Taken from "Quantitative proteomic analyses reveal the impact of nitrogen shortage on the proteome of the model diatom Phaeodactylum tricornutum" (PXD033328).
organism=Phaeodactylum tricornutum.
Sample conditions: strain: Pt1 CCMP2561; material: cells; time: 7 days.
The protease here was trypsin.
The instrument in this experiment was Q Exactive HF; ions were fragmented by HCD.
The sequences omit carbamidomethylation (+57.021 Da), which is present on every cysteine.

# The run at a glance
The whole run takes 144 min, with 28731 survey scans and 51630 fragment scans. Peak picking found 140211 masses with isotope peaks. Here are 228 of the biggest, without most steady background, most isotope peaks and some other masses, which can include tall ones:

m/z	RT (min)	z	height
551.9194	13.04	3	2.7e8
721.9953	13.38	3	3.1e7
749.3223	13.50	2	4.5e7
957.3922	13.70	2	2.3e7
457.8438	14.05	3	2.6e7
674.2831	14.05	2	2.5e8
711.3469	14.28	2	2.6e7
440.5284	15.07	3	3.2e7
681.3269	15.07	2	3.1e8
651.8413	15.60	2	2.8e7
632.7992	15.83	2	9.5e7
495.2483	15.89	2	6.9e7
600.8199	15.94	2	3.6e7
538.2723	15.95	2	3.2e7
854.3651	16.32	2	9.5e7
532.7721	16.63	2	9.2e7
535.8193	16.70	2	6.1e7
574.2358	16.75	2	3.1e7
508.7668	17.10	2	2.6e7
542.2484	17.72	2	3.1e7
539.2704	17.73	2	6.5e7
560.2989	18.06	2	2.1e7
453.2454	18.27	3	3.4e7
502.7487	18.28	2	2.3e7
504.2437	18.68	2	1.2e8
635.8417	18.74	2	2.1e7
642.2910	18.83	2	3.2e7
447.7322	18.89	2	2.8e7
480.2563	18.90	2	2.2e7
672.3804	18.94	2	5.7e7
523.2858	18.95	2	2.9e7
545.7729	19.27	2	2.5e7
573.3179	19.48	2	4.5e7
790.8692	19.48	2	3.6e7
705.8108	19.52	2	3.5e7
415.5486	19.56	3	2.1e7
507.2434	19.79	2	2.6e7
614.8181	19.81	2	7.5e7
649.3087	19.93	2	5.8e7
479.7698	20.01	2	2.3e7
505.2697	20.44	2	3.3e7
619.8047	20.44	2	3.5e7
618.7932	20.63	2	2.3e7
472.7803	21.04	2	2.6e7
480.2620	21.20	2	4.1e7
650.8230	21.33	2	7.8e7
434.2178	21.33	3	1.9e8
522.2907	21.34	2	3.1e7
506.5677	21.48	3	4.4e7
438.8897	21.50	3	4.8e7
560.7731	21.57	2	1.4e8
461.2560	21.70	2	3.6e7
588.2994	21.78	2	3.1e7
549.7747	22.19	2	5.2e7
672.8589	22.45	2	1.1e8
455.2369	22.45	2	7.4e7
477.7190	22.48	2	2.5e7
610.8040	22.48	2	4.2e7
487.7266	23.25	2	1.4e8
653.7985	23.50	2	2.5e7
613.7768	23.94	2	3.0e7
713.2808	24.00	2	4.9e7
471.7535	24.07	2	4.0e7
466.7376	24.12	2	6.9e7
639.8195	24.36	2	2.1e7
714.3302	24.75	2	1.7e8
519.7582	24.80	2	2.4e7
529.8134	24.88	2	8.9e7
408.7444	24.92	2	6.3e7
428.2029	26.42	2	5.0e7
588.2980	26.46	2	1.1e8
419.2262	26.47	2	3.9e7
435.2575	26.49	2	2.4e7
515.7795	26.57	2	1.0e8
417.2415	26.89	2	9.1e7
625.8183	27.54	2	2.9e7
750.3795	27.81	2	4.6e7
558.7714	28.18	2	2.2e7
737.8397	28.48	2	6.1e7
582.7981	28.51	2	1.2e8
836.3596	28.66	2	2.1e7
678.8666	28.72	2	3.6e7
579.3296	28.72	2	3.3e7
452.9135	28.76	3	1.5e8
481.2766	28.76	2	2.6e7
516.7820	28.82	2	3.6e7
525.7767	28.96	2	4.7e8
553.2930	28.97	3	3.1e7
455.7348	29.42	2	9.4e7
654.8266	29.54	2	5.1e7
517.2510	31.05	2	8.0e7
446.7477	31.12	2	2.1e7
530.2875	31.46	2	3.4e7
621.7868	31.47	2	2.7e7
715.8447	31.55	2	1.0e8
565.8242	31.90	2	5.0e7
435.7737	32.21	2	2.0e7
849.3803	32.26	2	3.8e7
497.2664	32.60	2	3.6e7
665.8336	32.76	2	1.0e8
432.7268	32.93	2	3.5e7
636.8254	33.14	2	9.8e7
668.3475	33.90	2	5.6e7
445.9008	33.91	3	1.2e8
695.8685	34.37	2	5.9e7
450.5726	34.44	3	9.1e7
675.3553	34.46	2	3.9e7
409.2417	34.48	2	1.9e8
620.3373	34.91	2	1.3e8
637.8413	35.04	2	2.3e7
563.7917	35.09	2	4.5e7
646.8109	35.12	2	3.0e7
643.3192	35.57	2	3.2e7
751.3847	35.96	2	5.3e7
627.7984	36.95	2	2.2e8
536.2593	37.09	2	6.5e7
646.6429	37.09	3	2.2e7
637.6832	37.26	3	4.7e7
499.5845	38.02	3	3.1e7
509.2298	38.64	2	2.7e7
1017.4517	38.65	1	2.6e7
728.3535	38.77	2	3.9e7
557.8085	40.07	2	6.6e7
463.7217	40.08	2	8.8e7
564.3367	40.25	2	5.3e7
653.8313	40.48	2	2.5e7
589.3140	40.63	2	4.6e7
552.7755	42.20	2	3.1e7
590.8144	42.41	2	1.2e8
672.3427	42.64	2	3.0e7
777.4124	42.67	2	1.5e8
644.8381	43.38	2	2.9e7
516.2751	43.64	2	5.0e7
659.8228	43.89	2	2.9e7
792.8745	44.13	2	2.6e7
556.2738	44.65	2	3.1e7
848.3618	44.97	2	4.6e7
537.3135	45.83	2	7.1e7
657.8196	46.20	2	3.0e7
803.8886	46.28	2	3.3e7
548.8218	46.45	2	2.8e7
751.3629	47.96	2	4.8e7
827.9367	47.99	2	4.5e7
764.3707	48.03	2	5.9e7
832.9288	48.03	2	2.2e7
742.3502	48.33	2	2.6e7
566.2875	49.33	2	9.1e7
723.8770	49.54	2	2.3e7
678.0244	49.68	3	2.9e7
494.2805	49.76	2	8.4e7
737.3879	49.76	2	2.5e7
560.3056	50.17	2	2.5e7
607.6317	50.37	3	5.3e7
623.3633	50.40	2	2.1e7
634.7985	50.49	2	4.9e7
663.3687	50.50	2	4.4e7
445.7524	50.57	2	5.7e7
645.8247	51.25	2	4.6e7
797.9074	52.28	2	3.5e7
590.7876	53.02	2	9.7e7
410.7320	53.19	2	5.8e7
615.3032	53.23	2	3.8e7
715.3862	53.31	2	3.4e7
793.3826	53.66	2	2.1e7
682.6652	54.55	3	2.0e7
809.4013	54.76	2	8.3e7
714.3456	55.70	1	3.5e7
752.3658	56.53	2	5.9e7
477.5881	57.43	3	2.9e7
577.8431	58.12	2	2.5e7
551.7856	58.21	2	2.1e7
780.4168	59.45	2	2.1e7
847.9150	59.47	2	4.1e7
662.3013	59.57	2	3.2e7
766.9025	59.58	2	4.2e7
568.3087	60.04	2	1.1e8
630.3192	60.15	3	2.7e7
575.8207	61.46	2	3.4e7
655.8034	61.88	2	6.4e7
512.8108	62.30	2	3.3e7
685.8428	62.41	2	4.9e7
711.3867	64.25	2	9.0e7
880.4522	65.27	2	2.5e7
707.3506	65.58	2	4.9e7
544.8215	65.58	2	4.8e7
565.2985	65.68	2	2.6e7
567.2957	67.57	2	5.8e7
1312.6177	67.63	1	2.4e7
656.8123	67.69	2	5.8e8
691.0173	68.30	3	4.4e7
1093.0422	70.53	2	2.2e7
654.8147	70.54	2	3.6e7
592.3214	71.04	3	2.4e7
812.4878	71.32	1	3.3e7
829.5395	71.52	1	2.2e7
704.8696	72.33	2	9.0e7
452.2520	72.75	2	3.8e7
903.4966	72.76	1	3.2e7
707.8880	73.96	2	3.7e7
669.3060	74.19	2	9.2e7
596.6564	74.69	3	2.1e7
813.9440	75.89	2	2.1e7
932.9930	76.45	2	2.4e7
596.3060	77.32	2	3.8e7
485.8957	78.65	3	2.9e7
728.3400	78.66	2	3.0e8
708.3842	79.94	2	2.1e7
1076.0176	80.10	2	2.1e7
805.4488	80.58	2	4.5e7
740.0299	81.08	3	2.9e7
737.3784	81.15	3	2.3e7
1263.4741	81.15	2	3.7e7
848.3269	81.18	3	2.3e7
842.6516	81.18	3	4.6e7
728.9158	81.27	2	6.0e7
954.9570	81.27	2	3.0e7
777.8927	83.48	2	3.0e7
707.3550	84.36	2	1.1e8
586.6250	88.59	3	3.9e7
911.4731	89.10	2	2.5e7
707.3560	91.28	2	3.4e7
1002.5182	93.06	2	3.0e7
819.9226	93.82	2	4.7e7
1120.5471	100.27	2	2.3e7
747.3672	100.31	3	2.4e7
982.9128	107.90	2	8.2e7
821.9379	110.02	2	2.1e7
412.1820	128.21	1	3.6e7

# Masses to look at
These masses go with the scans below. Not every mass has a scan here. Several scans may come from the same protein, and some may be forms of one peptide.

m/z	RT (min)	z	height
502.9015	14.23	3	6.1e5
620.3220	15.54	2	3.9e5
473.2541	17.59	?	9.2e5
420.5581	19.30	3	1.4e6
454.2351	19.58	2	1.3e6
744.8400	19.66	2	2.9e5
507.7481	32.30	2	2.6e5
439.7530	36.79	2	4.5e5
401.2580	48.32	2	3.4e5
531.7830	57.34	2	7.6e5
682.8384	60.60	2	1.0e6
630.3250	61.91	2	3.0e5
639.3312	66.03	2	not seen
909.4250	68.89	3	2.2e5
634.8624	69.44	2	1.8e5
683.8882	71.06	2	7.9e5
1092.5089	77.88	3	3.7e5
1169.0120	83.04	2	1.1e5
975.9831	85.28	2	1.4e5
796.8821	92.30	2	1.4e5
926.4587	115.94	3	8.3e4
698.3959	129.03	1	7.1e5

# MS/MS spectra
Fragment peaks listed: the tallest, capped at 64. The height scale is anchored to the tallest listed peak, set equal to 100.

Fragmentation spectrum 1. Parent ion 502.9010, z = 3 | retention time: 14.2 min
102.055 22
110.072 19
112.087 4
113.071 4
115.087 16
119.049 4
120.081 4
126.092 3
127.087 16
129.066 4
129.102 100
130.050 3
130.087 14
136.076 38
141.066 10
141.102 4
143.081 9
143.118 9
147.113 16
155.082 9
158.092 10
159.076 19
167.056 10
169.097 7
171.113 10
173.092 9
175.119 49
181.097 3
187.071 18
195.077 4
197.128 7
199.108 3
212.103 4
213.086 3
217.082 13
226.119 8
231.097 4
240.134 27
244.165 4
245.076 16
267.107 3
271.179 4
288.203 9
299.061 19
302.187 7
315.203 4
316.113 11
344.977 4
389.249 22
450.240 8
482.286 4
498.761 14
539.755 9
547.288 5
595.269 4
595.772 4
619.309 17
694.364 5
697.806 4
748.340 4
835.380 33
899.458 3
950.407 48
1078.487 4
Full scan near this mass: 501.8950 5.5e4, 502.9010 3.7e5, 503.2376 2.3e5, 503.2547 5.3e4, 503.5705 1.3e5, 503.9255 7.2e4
Proposed peptide: IGEEKDSEDDTIR, probability 99%
Fragment ions: 175.119 -> y1 | 950.407 -> y8 | 835.380 -> y7 | 389.249 -> y3 | 102.055 -> imm(E) | 619.309 -> y5 | 316.113 -> internal GEE | 158.092 -> y1-17 | 171.113 -> b2 | 143.118 -> a2 | 288.203 -> y2 | 539.755 -> y9(2+) | 748.340 -> y6 | 112.087 -> imm(R-17) | 595.772 -> y10-18(2+) M+1 | 271.179 -> y2-17 | 595.269 -> y10-18(2+)

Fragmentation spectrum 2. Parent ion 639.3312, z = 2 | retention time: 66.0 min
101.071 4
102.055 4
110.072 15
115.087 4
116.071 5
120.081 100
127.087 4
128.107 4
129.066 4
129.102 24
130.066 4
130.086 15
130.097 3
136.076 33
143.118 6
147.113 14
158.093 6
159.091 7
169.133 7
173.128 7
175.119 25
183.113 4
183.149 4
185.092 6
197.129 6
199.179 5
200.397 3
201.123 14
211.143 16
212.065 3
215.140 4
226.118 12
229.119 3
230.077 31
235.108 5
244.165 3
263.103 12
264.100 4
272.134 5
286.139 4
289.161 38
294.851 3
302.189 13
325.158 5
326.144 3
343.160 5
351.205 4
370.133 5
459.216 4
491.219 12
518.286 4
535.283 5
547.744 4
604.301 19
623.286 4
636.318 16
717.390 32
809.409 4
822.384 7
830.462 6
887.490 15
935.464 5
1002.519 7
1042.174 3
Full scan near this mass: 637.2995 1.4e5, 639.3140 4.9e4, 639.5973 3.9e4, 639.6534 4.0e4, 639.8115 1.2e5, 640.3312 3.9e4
Proposed peptide: GAFDGIILSDNR, probability 90%
Fragment ions: 120.081 -> imm(F) | 289.161 -> y2 | 717.390 -> y6 | 230.077 -> internal DN | 175.119 -> y1 | 604.301 -> y5 | 887.490 -> y8 | 201.123 -> internal LS | 263.103 -> internal FD | 491.219 -> y4 | 173.128 -> internal LS-28 | 1002.519 -> y9 | 158.093 -> y1-17 | 830.462 -> y7 | 272.134 -> y2-17 | 235.108 -> internal FD-28 | 101.071 -> a2 | 286.139 -> internal DGI | 129.066 -> b2 | 183.113 -> internal LS-18

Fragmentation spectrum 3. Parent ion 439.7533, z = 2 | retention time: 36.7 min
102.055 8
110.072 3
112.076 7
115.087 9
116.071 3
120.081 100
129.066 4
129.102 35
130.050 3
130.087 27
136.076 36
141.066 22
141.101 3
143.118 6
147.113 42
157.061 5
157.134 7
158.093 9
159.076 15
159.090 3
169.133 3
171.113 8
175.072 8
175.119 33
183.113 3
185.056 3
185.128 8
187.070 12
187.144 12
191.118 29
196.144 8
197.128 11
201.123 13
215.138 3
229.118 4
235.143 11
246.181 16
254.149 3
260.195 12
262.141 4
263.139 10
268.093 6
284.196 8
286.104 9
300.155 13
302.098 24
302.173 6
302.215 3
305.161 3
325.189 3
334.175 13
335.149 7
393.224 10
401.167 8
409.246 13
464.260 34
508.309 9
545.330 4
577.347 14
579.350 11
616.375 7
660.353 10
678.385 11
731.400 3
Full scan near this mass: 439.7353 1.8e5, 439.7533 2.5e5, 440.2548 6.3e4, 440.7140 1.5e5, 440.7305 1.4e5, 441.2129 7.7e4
Proposed peptide: ADLAVYVK, probability 99%
Fragment ions: 147.113 -> y1 | 136.076 -> imm(Y) | 129.102 -> y1-18 | 130.087 -> y1-17 | 246.181 -> y2 | 159.076 -> a2 | 409.246 -> y3 | 300.155 -> b3 | 334.175 -> internal AVY | 187.070 -> b2 | 579.350 -> y5 | 508.309 -> y4 | 284.196 -> internal LAV

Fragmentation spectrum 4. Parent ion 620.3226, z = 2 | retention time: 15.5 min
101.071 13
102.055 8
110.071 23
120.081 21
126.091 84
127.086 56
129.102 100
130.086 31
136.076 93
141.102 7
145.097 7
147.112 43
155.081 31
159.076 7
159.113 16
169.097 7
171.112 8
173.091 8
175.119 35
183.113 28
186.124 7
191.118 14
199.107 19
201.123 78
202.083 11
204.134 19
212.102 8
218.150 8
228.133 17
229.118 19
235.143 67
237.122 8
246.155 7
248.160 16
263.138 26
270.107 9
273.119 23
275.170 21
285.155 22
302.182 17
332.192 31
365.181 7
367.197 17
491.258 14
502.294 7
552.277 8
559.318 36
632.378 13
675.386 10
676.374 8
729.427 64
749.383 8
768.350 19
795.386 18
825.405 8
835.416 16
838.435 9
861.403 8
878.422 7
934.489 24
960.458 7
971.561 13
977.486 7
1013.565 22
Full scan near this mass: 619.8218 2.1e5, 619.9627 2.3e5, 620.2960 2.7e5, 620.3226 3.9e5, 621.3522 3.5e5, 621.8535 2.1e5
Proposed peptide: YVVESK[+43.0058]SGATR, probability 50%
Fragment ions: 136.076 -> imm(Y) | 235.143 -> a2 | 175.119 -> y1 | 263.138 -> b2 | 491.258 -> b4 | 102.055 -> imm(E) | 749.383 -> b6 | 861.403 -> y8-17 | 878.422 -> y8 | 977.486 -> y9 | 960.458 -> y9-17

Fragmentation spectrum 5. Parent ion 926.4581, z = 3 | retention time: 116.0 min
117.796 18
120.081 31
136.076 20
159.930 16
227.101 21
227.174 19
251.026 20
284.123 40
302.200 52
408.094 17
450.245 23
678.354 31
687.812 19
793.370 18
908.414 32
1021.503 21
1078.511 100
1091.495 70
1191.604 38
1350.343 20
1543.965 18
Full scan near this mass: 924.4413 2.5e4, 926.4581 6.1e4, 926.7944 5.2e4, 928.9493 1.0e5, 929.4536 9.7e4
Proposed peptide: STGYNDKDPLPEGLVLGIDDLDQFR, probability 90%
Fragment ions: 1078.511 -> y9 | 1091.495 -> b10 | 284.123 -> internal PEG | 1191.604 -> y10 | 908.414 -> y7 | 120.081 -> imm(F) | 678.354 -> y5 | 450.245 -> y3 | 1021.503 -> y8 | 227.101 -> internal PE | 136.076 -> imm(Y) | 687.812 -> b13(2+) | 793.370 -> y6

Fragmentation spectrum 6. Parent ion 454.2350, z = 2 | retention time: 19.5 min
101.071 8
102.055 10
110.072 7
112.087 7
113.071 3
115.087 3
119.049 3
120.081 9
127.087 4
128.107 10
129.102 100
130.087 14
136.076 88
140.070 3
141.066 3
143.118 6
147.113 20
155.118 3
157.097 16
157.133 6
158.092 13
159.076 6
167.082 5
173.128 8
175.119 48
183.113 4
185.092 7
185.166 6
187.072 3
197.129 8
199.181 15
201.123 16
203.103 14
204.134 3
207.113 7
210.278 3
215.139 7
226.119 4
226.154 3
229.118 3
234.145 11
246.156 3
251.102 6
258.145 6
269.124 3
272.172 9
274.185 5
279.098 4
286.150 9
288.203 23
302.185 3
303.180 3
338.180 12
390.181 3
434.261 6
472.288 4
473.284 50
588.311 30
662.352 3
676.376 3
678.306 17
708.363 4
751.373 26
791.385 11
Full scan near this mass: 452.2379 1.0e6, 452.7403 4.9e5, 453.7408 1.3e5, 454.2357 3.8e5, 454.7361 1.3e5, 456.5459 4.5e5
Proposed peptide: GVYDGIQR, probability 95%
Fragment ions: 129.102 -> a2 | 136.076 -> imm(Y) | 473.284 -> y4 | 175.119 -> y1 | 588.311 -> y5 | 751.373 -> y6 | 157.097 -> b2 | 158.092 -> y1-17 | 286.150 -> y2-17 | 101.071 -> imm(Q) | 112.087 -> imm(R-17) | 251.102 -> internal YD-28 | 279.098 -> internal YD | 303.180 -> y2

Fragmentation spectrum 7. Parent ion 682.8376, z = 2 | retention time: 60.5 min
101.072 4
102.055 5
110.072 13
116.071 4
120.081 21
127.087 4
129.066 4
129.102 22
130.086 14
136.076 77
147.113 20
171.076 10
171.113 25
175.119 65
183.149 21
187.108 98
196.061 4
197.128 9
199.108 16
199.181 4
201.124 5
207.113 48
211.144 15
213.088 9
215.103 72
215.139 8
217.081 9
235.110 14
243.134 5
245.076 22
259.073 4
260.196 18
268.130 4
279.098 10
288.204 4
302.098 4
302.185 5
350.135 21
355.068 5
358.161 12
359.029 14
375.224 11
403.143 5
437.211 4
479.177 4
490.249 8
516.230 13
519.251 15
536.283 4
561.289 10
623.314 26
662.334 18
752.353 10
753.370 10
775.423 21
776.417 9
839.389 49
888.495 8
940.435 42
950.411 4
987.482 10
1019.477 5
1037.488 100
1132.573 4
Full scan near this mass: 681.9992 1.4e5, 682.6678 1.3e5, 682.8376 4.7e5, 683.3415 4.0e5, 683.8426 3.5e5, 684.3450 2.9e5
Proposed peptide: DVLPTSESVFDR, probability 99%
Fragment ions: 1037.488 -> y9 | 187.108 -> a2 | 215.103 -> b2 | 175.119 -> y1 | 839.389 -> y7 | 940.435 -> y8 | 623.314 -> y5 | 171.113 -> internal PT-28 | 120.081 -> imm(F) | 183.149 -> internal LP-28 | 199.108 -> internal PT | 211.144 -> internal LP | 519.251 -> y9(2+) | 752.353 -> y6 | 217.081 -> internal SE | 102.055 -> imm(E) | 1019.477 -> y9-18 | 536.283 -> y4 | 437.211 -> y3

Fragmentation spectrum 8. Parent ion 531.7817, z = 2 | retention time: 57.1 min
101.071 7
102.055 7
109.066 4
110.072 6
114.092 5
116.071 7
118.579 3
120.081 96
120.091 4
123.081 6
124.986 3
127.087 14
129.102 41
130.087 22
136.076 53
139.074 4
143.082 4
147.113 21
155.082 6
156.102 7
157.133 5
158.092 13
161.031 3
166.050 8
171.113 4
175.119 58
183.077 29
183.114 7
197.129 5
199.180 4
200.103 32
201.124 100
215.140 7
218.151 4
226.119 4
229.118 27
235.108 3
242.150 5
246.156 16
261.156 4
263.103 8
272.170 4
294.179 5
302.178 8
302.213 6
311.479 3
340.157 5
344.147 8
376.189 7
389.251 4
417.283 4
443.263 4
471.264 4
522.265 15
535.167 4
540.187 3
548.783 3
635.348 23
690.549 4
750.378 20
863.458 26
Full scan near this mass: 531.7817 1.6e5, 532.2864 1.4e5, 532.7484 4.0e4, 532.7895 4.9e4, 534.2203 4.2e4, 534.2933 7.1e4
Proposed peptide: AQIDLFEAR, probability 99%
Fragment ions: 120.081 -> imm(F) | 175.119 -> y1 | 200.103 -> b2 | 183.077 -> b2-17 | 863.458 -> y7 | 635.348 -> y5 | 750.378 -> y6 | 246.156 -> y2 | 522.265 -> y4 | 158.092 -> y1-17 | 101.071 -> imm(Q) | 376.189 -> internal DLF | 102.055 -> imm(E)

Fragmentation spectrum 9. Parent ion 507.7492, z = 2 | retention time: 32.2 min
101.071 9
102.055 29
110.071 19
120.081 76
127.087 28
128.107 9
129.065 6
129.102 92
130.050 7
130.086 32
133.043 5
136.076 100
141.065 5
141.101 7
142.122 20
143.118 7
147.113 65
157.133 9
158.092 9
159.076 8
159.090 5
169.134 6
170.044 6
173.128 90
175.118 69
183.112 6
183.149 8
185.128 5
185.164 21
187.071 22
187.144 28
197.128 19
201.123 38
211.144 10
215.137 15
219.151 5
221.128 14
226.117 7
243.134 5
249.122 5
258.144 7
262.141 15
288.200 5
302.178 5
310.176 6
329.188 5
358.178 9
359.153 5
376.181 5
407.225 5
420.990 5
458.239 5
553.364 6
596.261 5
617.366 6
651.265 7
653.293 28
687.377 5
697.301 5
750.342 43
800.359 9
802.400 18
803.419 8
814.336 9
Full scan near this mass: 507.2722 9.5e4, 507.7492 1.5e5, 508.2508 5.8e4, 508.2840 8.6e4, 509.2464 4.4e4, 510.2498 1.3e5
Proposed peptide: LTFGGYNDK, probability 99%
Fragment ions: 136.076 -> imm(Y) | 129.102 -> y1-18 | 120.081 -> imm(F) | 147.113 -> y1 | 130.086 -> y1-17 | 187.144 -> a2 | 653.293 -> y6 | 197.128 -> b2-18 | 215.137 -> b2 | 262.141 -> y2 | 800.359 -> y7 | 358.178 -> y3-18 | 376.181 -> y3 | 458.239 -> b5-18 | 596.261 -> y5 | 359.153 -> y3-17

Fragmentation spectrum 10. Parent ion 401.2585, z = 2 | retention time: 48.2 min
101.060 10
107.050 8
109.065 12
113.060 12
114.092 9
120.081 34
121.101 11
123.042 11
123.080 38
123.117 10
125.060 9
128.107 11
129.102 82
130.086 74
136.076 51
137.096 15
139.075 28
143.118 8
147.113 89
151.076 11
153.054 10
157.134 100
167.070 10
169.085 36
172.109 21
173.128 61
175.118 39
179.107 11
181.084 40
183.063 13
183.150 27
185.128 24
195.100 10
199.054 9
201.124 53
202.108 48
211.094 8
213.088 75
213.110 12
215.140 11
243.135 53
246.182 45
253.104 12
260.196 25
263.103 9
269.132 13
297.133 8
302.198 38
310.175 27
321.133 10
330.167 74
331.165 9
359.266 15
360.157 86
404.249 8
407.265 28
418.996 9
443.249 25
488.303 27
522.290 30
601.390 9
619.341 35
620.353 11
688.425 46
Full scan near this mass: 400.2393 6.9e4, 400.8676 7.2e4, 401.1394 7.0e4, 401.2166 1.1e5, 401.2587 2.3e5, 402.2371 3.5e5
Proposed peptide: LSIEIVK, probability 99%
Fragment ions: 147.113 -> y1 | 129.102 -> y1-18 | 330.167 -> internal SIE | 130.086 -> y1-17 | 173.128 -> a2 | 201.124 -> b2 | 688.425 -> y6 | 246.182 -> y2 | 488.303 -> y4 | 443.249 -> b4 | 359.266 -> y3 | 601.390 -> y5

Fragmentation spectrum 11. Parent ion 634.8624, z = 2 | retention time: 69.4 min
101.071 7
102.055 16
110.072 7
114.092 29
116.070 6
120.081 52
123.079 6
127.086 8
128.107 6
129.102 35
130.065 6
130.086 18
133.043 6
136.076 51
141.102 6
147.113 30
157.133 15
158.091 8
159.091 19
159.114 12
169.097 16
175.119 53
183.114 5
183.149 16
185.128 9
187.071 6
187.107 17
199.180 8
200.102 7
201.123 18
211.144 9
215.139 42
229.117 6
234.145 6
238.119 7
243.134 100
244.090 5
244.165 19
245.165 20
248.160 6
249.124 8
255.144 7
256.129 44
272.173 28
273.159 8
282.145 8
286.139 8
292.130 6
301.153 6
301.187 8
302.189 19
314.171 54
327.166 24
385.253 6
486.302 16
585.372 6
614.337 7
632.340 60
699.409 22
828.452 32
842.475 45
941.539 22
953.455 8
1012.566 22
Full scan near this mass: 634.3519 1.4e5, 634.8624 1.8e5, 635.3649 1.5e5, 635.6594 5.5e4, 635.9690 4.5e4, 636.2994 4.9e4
Proposed peptide: LEALPLPAYGPK, probability 90%
Fragment ions: 243.134 -> b2 | 632.340 -> y6 | 314.171 -> b3 | 136.076 -> imm(Y) | 842.475 -> y8 | 215.139 -> a2 | 129.102 -> y1-18 | 147.113 -> y1 | 244.165 -> y2 | 130.086 -> y1-17 | 102.055 -> imm(E) | 301.187 -> y3 | 292.130 -> internal AYG

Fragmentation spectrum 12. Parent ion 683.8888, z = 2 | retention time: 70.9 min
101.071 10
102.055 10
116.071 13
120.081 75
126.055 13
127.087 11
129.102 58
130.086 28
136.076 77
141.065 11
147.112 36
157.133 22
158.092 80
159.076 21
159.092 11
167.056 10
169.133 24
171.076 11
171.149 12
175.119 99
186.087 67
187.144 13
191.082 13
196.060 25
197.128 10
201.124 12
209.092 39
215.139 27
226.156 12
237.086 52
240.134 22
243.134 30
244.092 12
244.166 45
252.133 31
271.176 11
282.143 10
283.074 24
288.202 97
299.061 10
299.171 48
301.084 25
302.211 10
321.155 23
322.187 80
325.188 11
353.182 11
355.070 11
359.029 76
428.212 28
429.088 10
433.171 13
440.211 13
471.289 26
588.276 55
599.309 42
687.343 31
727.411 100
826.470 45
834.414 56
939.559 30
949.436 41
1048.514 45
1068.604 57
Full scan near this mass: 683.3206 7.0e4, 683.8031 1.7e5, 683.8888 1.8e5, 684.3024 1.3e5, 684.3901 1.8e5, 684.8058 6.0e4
Proposed peptide: NAIEIVPVQDLR, probability 99%
Fragment ions: 727.411 -> y6 | 175.119 -> y1 | 288.202 -> y2 | 158.092 -> a2 | 186.087 -> b2 | 1068.604 -> y9 | 299.171 -> b3 | 826.470 -> y7 | 939.559 -> y8 | 428.212 -> b4 | 440.211 -> internal PVQD | 271.176 -> a3 | 325.188 -> internal PVQ | 101.071 -> imm(Q) | 102.055 -> imm(E) | 282.143 -> b3-17

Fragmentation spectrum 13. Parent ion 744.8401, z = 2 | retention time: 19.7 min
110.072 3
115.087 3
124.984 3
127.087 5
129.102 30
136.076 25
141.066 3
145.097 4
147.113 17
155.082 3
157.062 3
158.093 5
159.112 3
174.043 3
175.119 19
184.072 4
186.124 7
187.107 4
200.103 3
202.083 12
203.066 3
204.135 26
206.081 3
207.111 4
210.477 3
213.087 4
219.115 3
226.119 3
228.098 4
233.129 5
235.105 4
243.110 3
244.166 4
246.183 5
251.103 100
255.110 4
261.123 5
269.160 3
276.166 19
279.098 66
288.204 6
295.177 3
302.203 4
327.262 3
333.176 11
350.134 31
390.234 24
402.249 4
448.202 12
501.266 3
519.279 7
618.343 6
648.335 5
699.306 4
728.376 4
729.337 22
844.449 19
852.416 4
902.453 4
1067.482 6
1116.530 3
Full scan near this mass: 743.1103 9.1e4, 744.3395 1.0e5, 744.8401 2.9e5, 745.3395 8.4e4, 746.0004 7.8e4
Proposed peptide: DYAATNSM[+15.9949]VESVGK selected as M+1, probability 99%
Fragment ions: 251.103 -> a2 | 279.098 -> b2 | 350.134 -> b3 | 129.102 -> y1-18 | 204.135 -> y2 | 136.076 -> imm(Y) | 390.234 -> y4 | 147.113 -> y1 | 202.083 -> internal NS | 519.279 -> y5 | 186.124 -> y2-18 | 618.343 -> y6 | 902.453 -> y9-64 | 187.107 -> y2-17 | 184.072 -> internal NS-18 | 852.416 -> y8 | 207.111 -> internal YA-28 | 235.105 -> internal YA | 501.266 -> y5-18

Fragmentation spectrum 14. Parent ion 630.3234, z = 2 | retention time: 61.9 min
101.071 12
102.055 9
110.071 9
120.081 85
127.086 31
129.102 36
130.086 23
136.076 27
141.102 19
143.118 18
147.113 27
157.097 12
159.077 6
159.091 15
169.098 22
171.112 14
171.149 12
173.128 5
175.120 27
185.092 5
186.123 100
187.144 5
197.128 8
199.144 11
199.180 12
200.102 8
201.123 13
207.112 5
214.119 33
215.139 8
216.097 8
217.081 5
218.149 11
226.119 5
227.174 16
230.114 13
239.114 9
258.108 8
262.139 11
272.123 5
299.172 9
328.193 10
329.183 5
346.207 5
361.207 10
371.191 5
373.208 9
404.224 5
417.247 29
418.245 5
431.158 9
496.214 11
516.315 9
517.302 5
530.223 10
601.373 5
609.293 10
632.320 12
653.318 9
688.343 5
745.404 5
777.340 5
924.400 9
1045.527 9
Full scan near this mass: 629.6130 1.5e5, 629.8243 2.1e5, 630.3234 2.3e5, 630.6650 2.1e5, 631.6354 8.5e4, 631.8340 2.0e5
Proposed peptide: NVVDEWVAQAK selected as M+1, probability 99%
Fragment ions: 186.123 -> a2 | 129.102 -> y1-18 | 214.119 -> b2 | 417.247 -> y4 | 147.113 -> y1 | 130.086 -> y1-17 | 159.091 -> imm(W) | 201.123 -> y2-17 | 101.071 -> imm(Q) | 218.149 -> y2 | 530.223 -> internal VDEW | 431.158 -> internal DEW | 516.315 -> y5 | 1045.527 -> y9 | 299.172 -> internal VAQ | 102.055 -> imm(E) | 329.183 -> y3-17 | 346.207 -> y3

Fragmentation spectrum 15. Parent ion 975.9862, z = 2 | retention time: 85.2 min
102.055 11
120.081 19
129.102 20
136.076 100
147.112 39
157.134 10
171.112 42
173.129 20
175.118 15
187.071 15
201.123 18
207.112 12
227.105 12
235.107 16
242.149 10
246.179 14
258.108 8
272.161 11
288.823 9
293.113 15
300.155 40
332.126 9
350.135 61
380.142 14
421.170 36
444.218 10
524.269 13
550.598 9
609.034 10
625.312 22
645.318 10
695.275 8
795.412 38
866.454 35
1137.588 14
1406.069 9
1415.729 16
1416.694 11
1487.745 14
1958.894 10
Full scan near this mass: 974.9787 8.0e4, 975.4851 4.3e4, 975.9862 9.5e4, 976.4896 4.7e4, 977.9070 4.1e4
Proposed peptide: IGEYAYDASLAGLTYDVK selected as M+2, probability 99%
Fragment ions: 136.076 -> imm(Y) | 350.135 -> internal GEY | 171.112 -> b2 | 300.155 -> b3 | 147.112 -> y1 | 795.412 -> y7 | 421.170 -> internal GEYA | 866.454 -> y8 | 625.312 -> y5 | 173.129 -> internal SL-28 | 129.102 -> y1-18 | 201.123 -> internal SL | 235.107 -> internal YA | 1415.729 -> y13 | 187.071 -> internal GE | 293.113 -> internal EY | 380.142 -> internal TYD | 246.179 -> y2 | 524.269 -> y4 | 207.112 -> internal YA-28 | 102.055 -> imm(E) | 272.161 -> a3 | 242.149 -> internal LAG

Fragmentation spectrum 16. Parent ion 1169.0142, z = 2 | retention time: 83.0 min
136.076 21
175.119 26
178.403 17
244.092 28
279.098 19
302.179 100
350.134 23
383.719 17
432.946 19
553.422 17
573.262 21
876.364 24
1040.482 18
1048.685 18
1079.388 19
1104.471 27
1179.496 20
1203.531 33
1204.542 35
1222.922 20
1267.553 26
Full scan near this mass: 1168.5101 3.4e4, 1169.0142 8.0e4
Proposed peptide: DYADQLYTVYLDNPNDM[+15.9949]GGR selected as M+1, probability 90%
Fragment ions: 1104.471 -> y10 | 175.119 -> y1 | 1267.553 -> y11 | 876.364 -> y8 | 350.134 -> b3 | 136.076 -> imm(Y) | 279.098 -> b2 | 1040.482 -> y10-64

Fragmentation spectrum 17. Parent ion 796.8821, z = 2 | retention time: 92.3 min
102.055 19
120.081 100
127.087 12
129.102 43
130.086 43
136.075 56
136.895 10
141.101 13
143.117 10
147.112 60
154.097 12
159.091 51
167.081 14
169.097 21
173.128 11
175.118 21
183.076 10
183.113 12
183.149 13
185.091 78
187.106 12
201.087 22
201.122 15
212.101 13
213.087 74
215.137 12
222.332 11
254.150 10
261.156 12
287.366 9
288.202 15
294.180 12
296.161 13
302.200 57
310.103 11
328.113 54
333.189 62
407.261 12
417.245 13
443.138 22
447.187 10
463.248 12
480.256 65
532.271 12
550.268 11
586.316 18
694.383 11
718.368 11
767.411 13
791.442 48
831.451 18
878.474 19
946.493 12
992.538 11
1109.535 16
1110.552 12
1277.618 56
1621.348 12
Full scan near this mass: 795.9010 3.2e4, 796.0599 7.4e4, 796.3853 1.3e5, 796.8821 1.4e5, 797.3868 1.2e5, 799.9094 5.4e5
Proposed peptide: DPDDGTLSPTIFWK selected as M+1, probability 99%
Fragment ions: 120.081 -> imm(F) | 185.091 -> a2 | 213.087 -> b2 | 480.256 -> y3 | 333.189 -> y2 | 147.112 -> y1 | 328.113 -> b3 | 159.091 -> imm(W) | 791.442 -> y6 | 129.102 -> y1-18 | 130.086 -> y1-17 | 443.138 -> b4 | 878.474 -> y7 | 201.122 -> internal LS | 261.156 -> internal IF | 183.113 -> internal LS-18 | 215.137 -> internal TL | 173.128 -> internal LS-28 | 310.103 -> b3-18 | 694.383 -> y5

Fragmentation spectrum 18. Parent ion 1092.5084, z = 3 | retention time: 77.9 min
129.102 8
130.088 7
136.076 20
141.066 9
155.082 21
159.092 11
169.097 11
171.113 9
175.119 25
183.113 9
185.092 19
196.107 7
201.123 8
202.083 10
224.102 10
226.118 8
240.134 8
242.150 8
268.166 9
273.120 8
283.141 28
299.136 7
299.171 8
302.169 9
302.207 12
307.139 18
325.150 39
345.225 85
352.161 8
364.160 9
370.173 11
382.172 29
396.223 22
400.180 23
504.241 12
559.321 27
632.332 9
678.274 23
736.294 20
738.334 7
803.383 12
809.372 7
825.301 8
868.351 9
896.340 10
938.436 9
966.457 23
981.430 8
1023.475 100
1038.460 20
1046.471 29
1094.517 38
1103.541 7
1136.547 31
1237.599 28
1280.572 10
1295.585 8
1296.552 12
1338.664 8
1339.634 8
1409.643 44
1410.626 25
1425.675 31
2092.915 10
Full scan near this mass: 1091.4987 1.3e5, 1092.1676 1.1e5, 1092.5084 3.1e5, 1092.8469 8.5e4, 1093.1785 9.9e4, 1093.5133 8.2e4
Proposed peptide: ISAGDDIHEGVWEPANSASTTLGYEDVDGIR selected as M+1, probability 85% / ISAGDDIHEGVWEPAN[+0.9840]SASTTLGYEDVDGIR, probability 10%
Fragment ions for the leading candidate: 1023.475 -> y9 | 345.225 -> y3 | 1409.643 -> b13 | 1094.517 -> b11 | 1136.547 -> y10 | 1425.675 -> y13 | 1237.599 -> y11 | 283.141 -> internal PAN | 559.321 -> y5 | 175.119 -> y1 | 966.457 -> y8 | 136.076 -> imm(Y) | 803.383 -> y7 | 159.092 -> imm(W) | 169.097 -> internal PA | 370.173 -> internal PANS | 1280.572 -> b12 | 202.083 -> internal NS | 938.436 -> b9 | 171.113 -> internal LG | 183.113 -> b2-18 | 1338.664 -> y12 | 273.120 -> internal ANS | 201.123 -> b2 | 809.372 -> b8

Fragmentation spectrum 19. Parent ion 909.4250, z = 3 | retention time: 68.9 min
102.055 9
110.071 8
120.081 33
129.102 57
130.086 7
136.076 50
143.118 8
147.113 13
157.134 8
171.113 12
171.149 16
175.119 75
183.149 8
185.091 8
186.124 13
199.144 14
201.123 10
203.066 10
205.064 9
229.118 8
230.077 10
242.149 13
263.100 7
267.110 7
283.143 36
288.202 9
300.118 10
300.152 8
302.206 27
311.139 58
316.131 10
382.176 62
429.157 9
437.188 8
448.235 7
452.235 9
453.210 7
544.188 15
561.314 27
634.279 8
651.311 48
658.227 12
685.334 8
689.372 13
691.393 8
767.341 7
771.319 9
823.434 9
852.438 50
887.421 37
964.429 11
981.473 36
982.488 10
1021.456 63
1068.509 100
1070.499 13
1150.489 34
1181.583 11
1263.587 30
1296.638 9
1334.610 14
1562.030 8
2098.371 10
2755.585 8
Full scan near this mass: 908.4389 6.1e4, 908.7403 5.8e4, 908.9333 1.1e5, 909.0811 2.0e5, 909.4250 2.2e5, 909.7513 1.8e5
Proposed peptide: SDAGKPM[+15.9949]ALPSDEDNLSEYQCLIR selected as M+1, probability 85% / SDAGKPM[+15.9949]ALPSDEDN[+0.9840]LSEYQCLIR, probability 5%
Fragment ions for the leading candidate: 1068.509 -> y8 | 175.119 -> y1 | 136.076 -> imm(Y) | 852.438 -> y6 | 887.421 -> b9 | 981.473 -> y7 | 561.314 -> y4 | 544.188 -> internal PSDED | 689.372 -> y5 | 658.227 -> internal PSDEDN | 1181.583 -> y9 | 316.131 -> internal PM[+15.9949]A | 203.066 -> b2 | 300.118 -> internal PSD | 429.157 -> internal PSDE | 102.055 -> imm(E) | 288.202 -> y2

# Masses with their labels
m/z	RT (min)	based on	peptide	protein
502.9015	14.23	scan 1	IGEEKDSEDDTIR	Type III pantothenate kinase (B7GEI7)
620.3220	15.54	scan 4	YVVESK[+43.0058]SGATR (uncertain)	Uncharacterized protein (A0A8J9X1G0), if the peptide is right
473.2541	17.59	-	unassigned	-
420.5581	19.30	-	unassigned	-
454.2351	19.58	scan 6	GVYDGIQR	Uncharacterized protein (A0A8J9X1G0)
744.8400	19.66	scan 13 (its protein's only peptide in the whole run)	DYAATNSM[+15.9949]VESVGK selected as M+1	Uncharacterized protein (A0A8J9T5T7) (rests on one peptide)
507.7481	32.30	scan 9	LTFGGYNDK	Insulysin (B7FT30)
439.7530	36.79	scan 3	ADLAVYVK	Insulysin (B7FT30)
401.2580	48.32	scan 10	LSIEIVK	Insulysin (B7FT30)
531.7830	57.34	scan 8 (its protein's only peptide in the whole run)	AQIDLFEAR	Uncharacterized protein (A0A8J9SUT4) (rests on one peptide)
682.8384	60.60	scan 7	DVLPTSESVFDR	Insulysin (B7FT30)
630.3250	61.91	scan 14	NVVDEWVAQAK selected as M+1	Type III pantothenate kinase (B7GEI7)
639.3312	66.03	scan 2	GAFDGIILSDNR	Uncharacterized protein (A0A8J9X1G0)
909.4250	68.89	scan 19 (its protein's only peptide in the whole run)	SDAGKPM[+15.9949]ALPSDEDNLSEYQCLIR selected as M+1	Uncharacterized protein (A0A8J9SUT4) (rests on one peptide)
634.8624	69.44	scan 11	LEALPLPAYGPK	Insulysin (B7FT30)
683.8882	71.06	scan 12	NAIEIVPVQDLR	Insulysin (B7FT30)
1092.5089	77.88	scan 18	ISAGDDIHEGVWEPANSASTTLGYEDVDGIR selected as M+1	Uncharacterized protein (A0A8J9X1G0)
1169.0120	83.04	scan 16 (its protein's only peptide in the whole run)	DYADQLYTVYLDNPNDM[+15.9949]GGR selected as M+1	Uncharacterized protein (A0A8J9T5T7) (rests on one peptide)
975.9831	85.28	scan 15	IGEYAYDASLAGLTYDVK selected as M+2	Insulysin (B7FT30)
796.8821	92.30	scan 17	DPDDGTLSPTIFWK selected as M+1	Type III pantothenate kinase (B7GEI7)
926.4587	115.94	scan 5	STGYNDKDPLPEGLVLGIDDLDQFR	Insulysin (B7FT30)
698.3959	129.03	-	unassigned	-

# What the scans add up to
- Scans 1, 14 and 17: 3 peptides of Type III pantothenate kinase (PHATRDRAFT_50570, B7GEI7). These scans cover residues 45-58, 266-276 and 437-449 of its 633 residues.
- Scans 2, 6 and 18: 3 peptides of Uncharacterized protein (PTTT1_LOCUS8858, A0A8J9X1G0). These scans cover residues 149-191 and 243-250 of its 257 residues. Scan 4 may belong here too.
- Scans 3, 5, 7, 9, 10, 11, 12 and 15: 8 peptides of Insulysin (PHATRDRAFT_18335, B7FT30). These scans cover residues 265-276, 585-602, 610-618, 636-647, 751-762, 851-857, 873-880 and 964-988 of its 995 residues.
- Scans 8 and 19: 2 peptides of Uncharacterized protein (PTTT1_LOCUS19790, A0A8J9SUT4). These scans cover residues 231-263 of its 395 residues.
- Scans 13 and 16: 2 peptides of Uncharacterized protein (PTTT1_LOCUS28872, A0A8J9T5T7). These scans cover residues 67-80 and 88-107 of its 285 residues.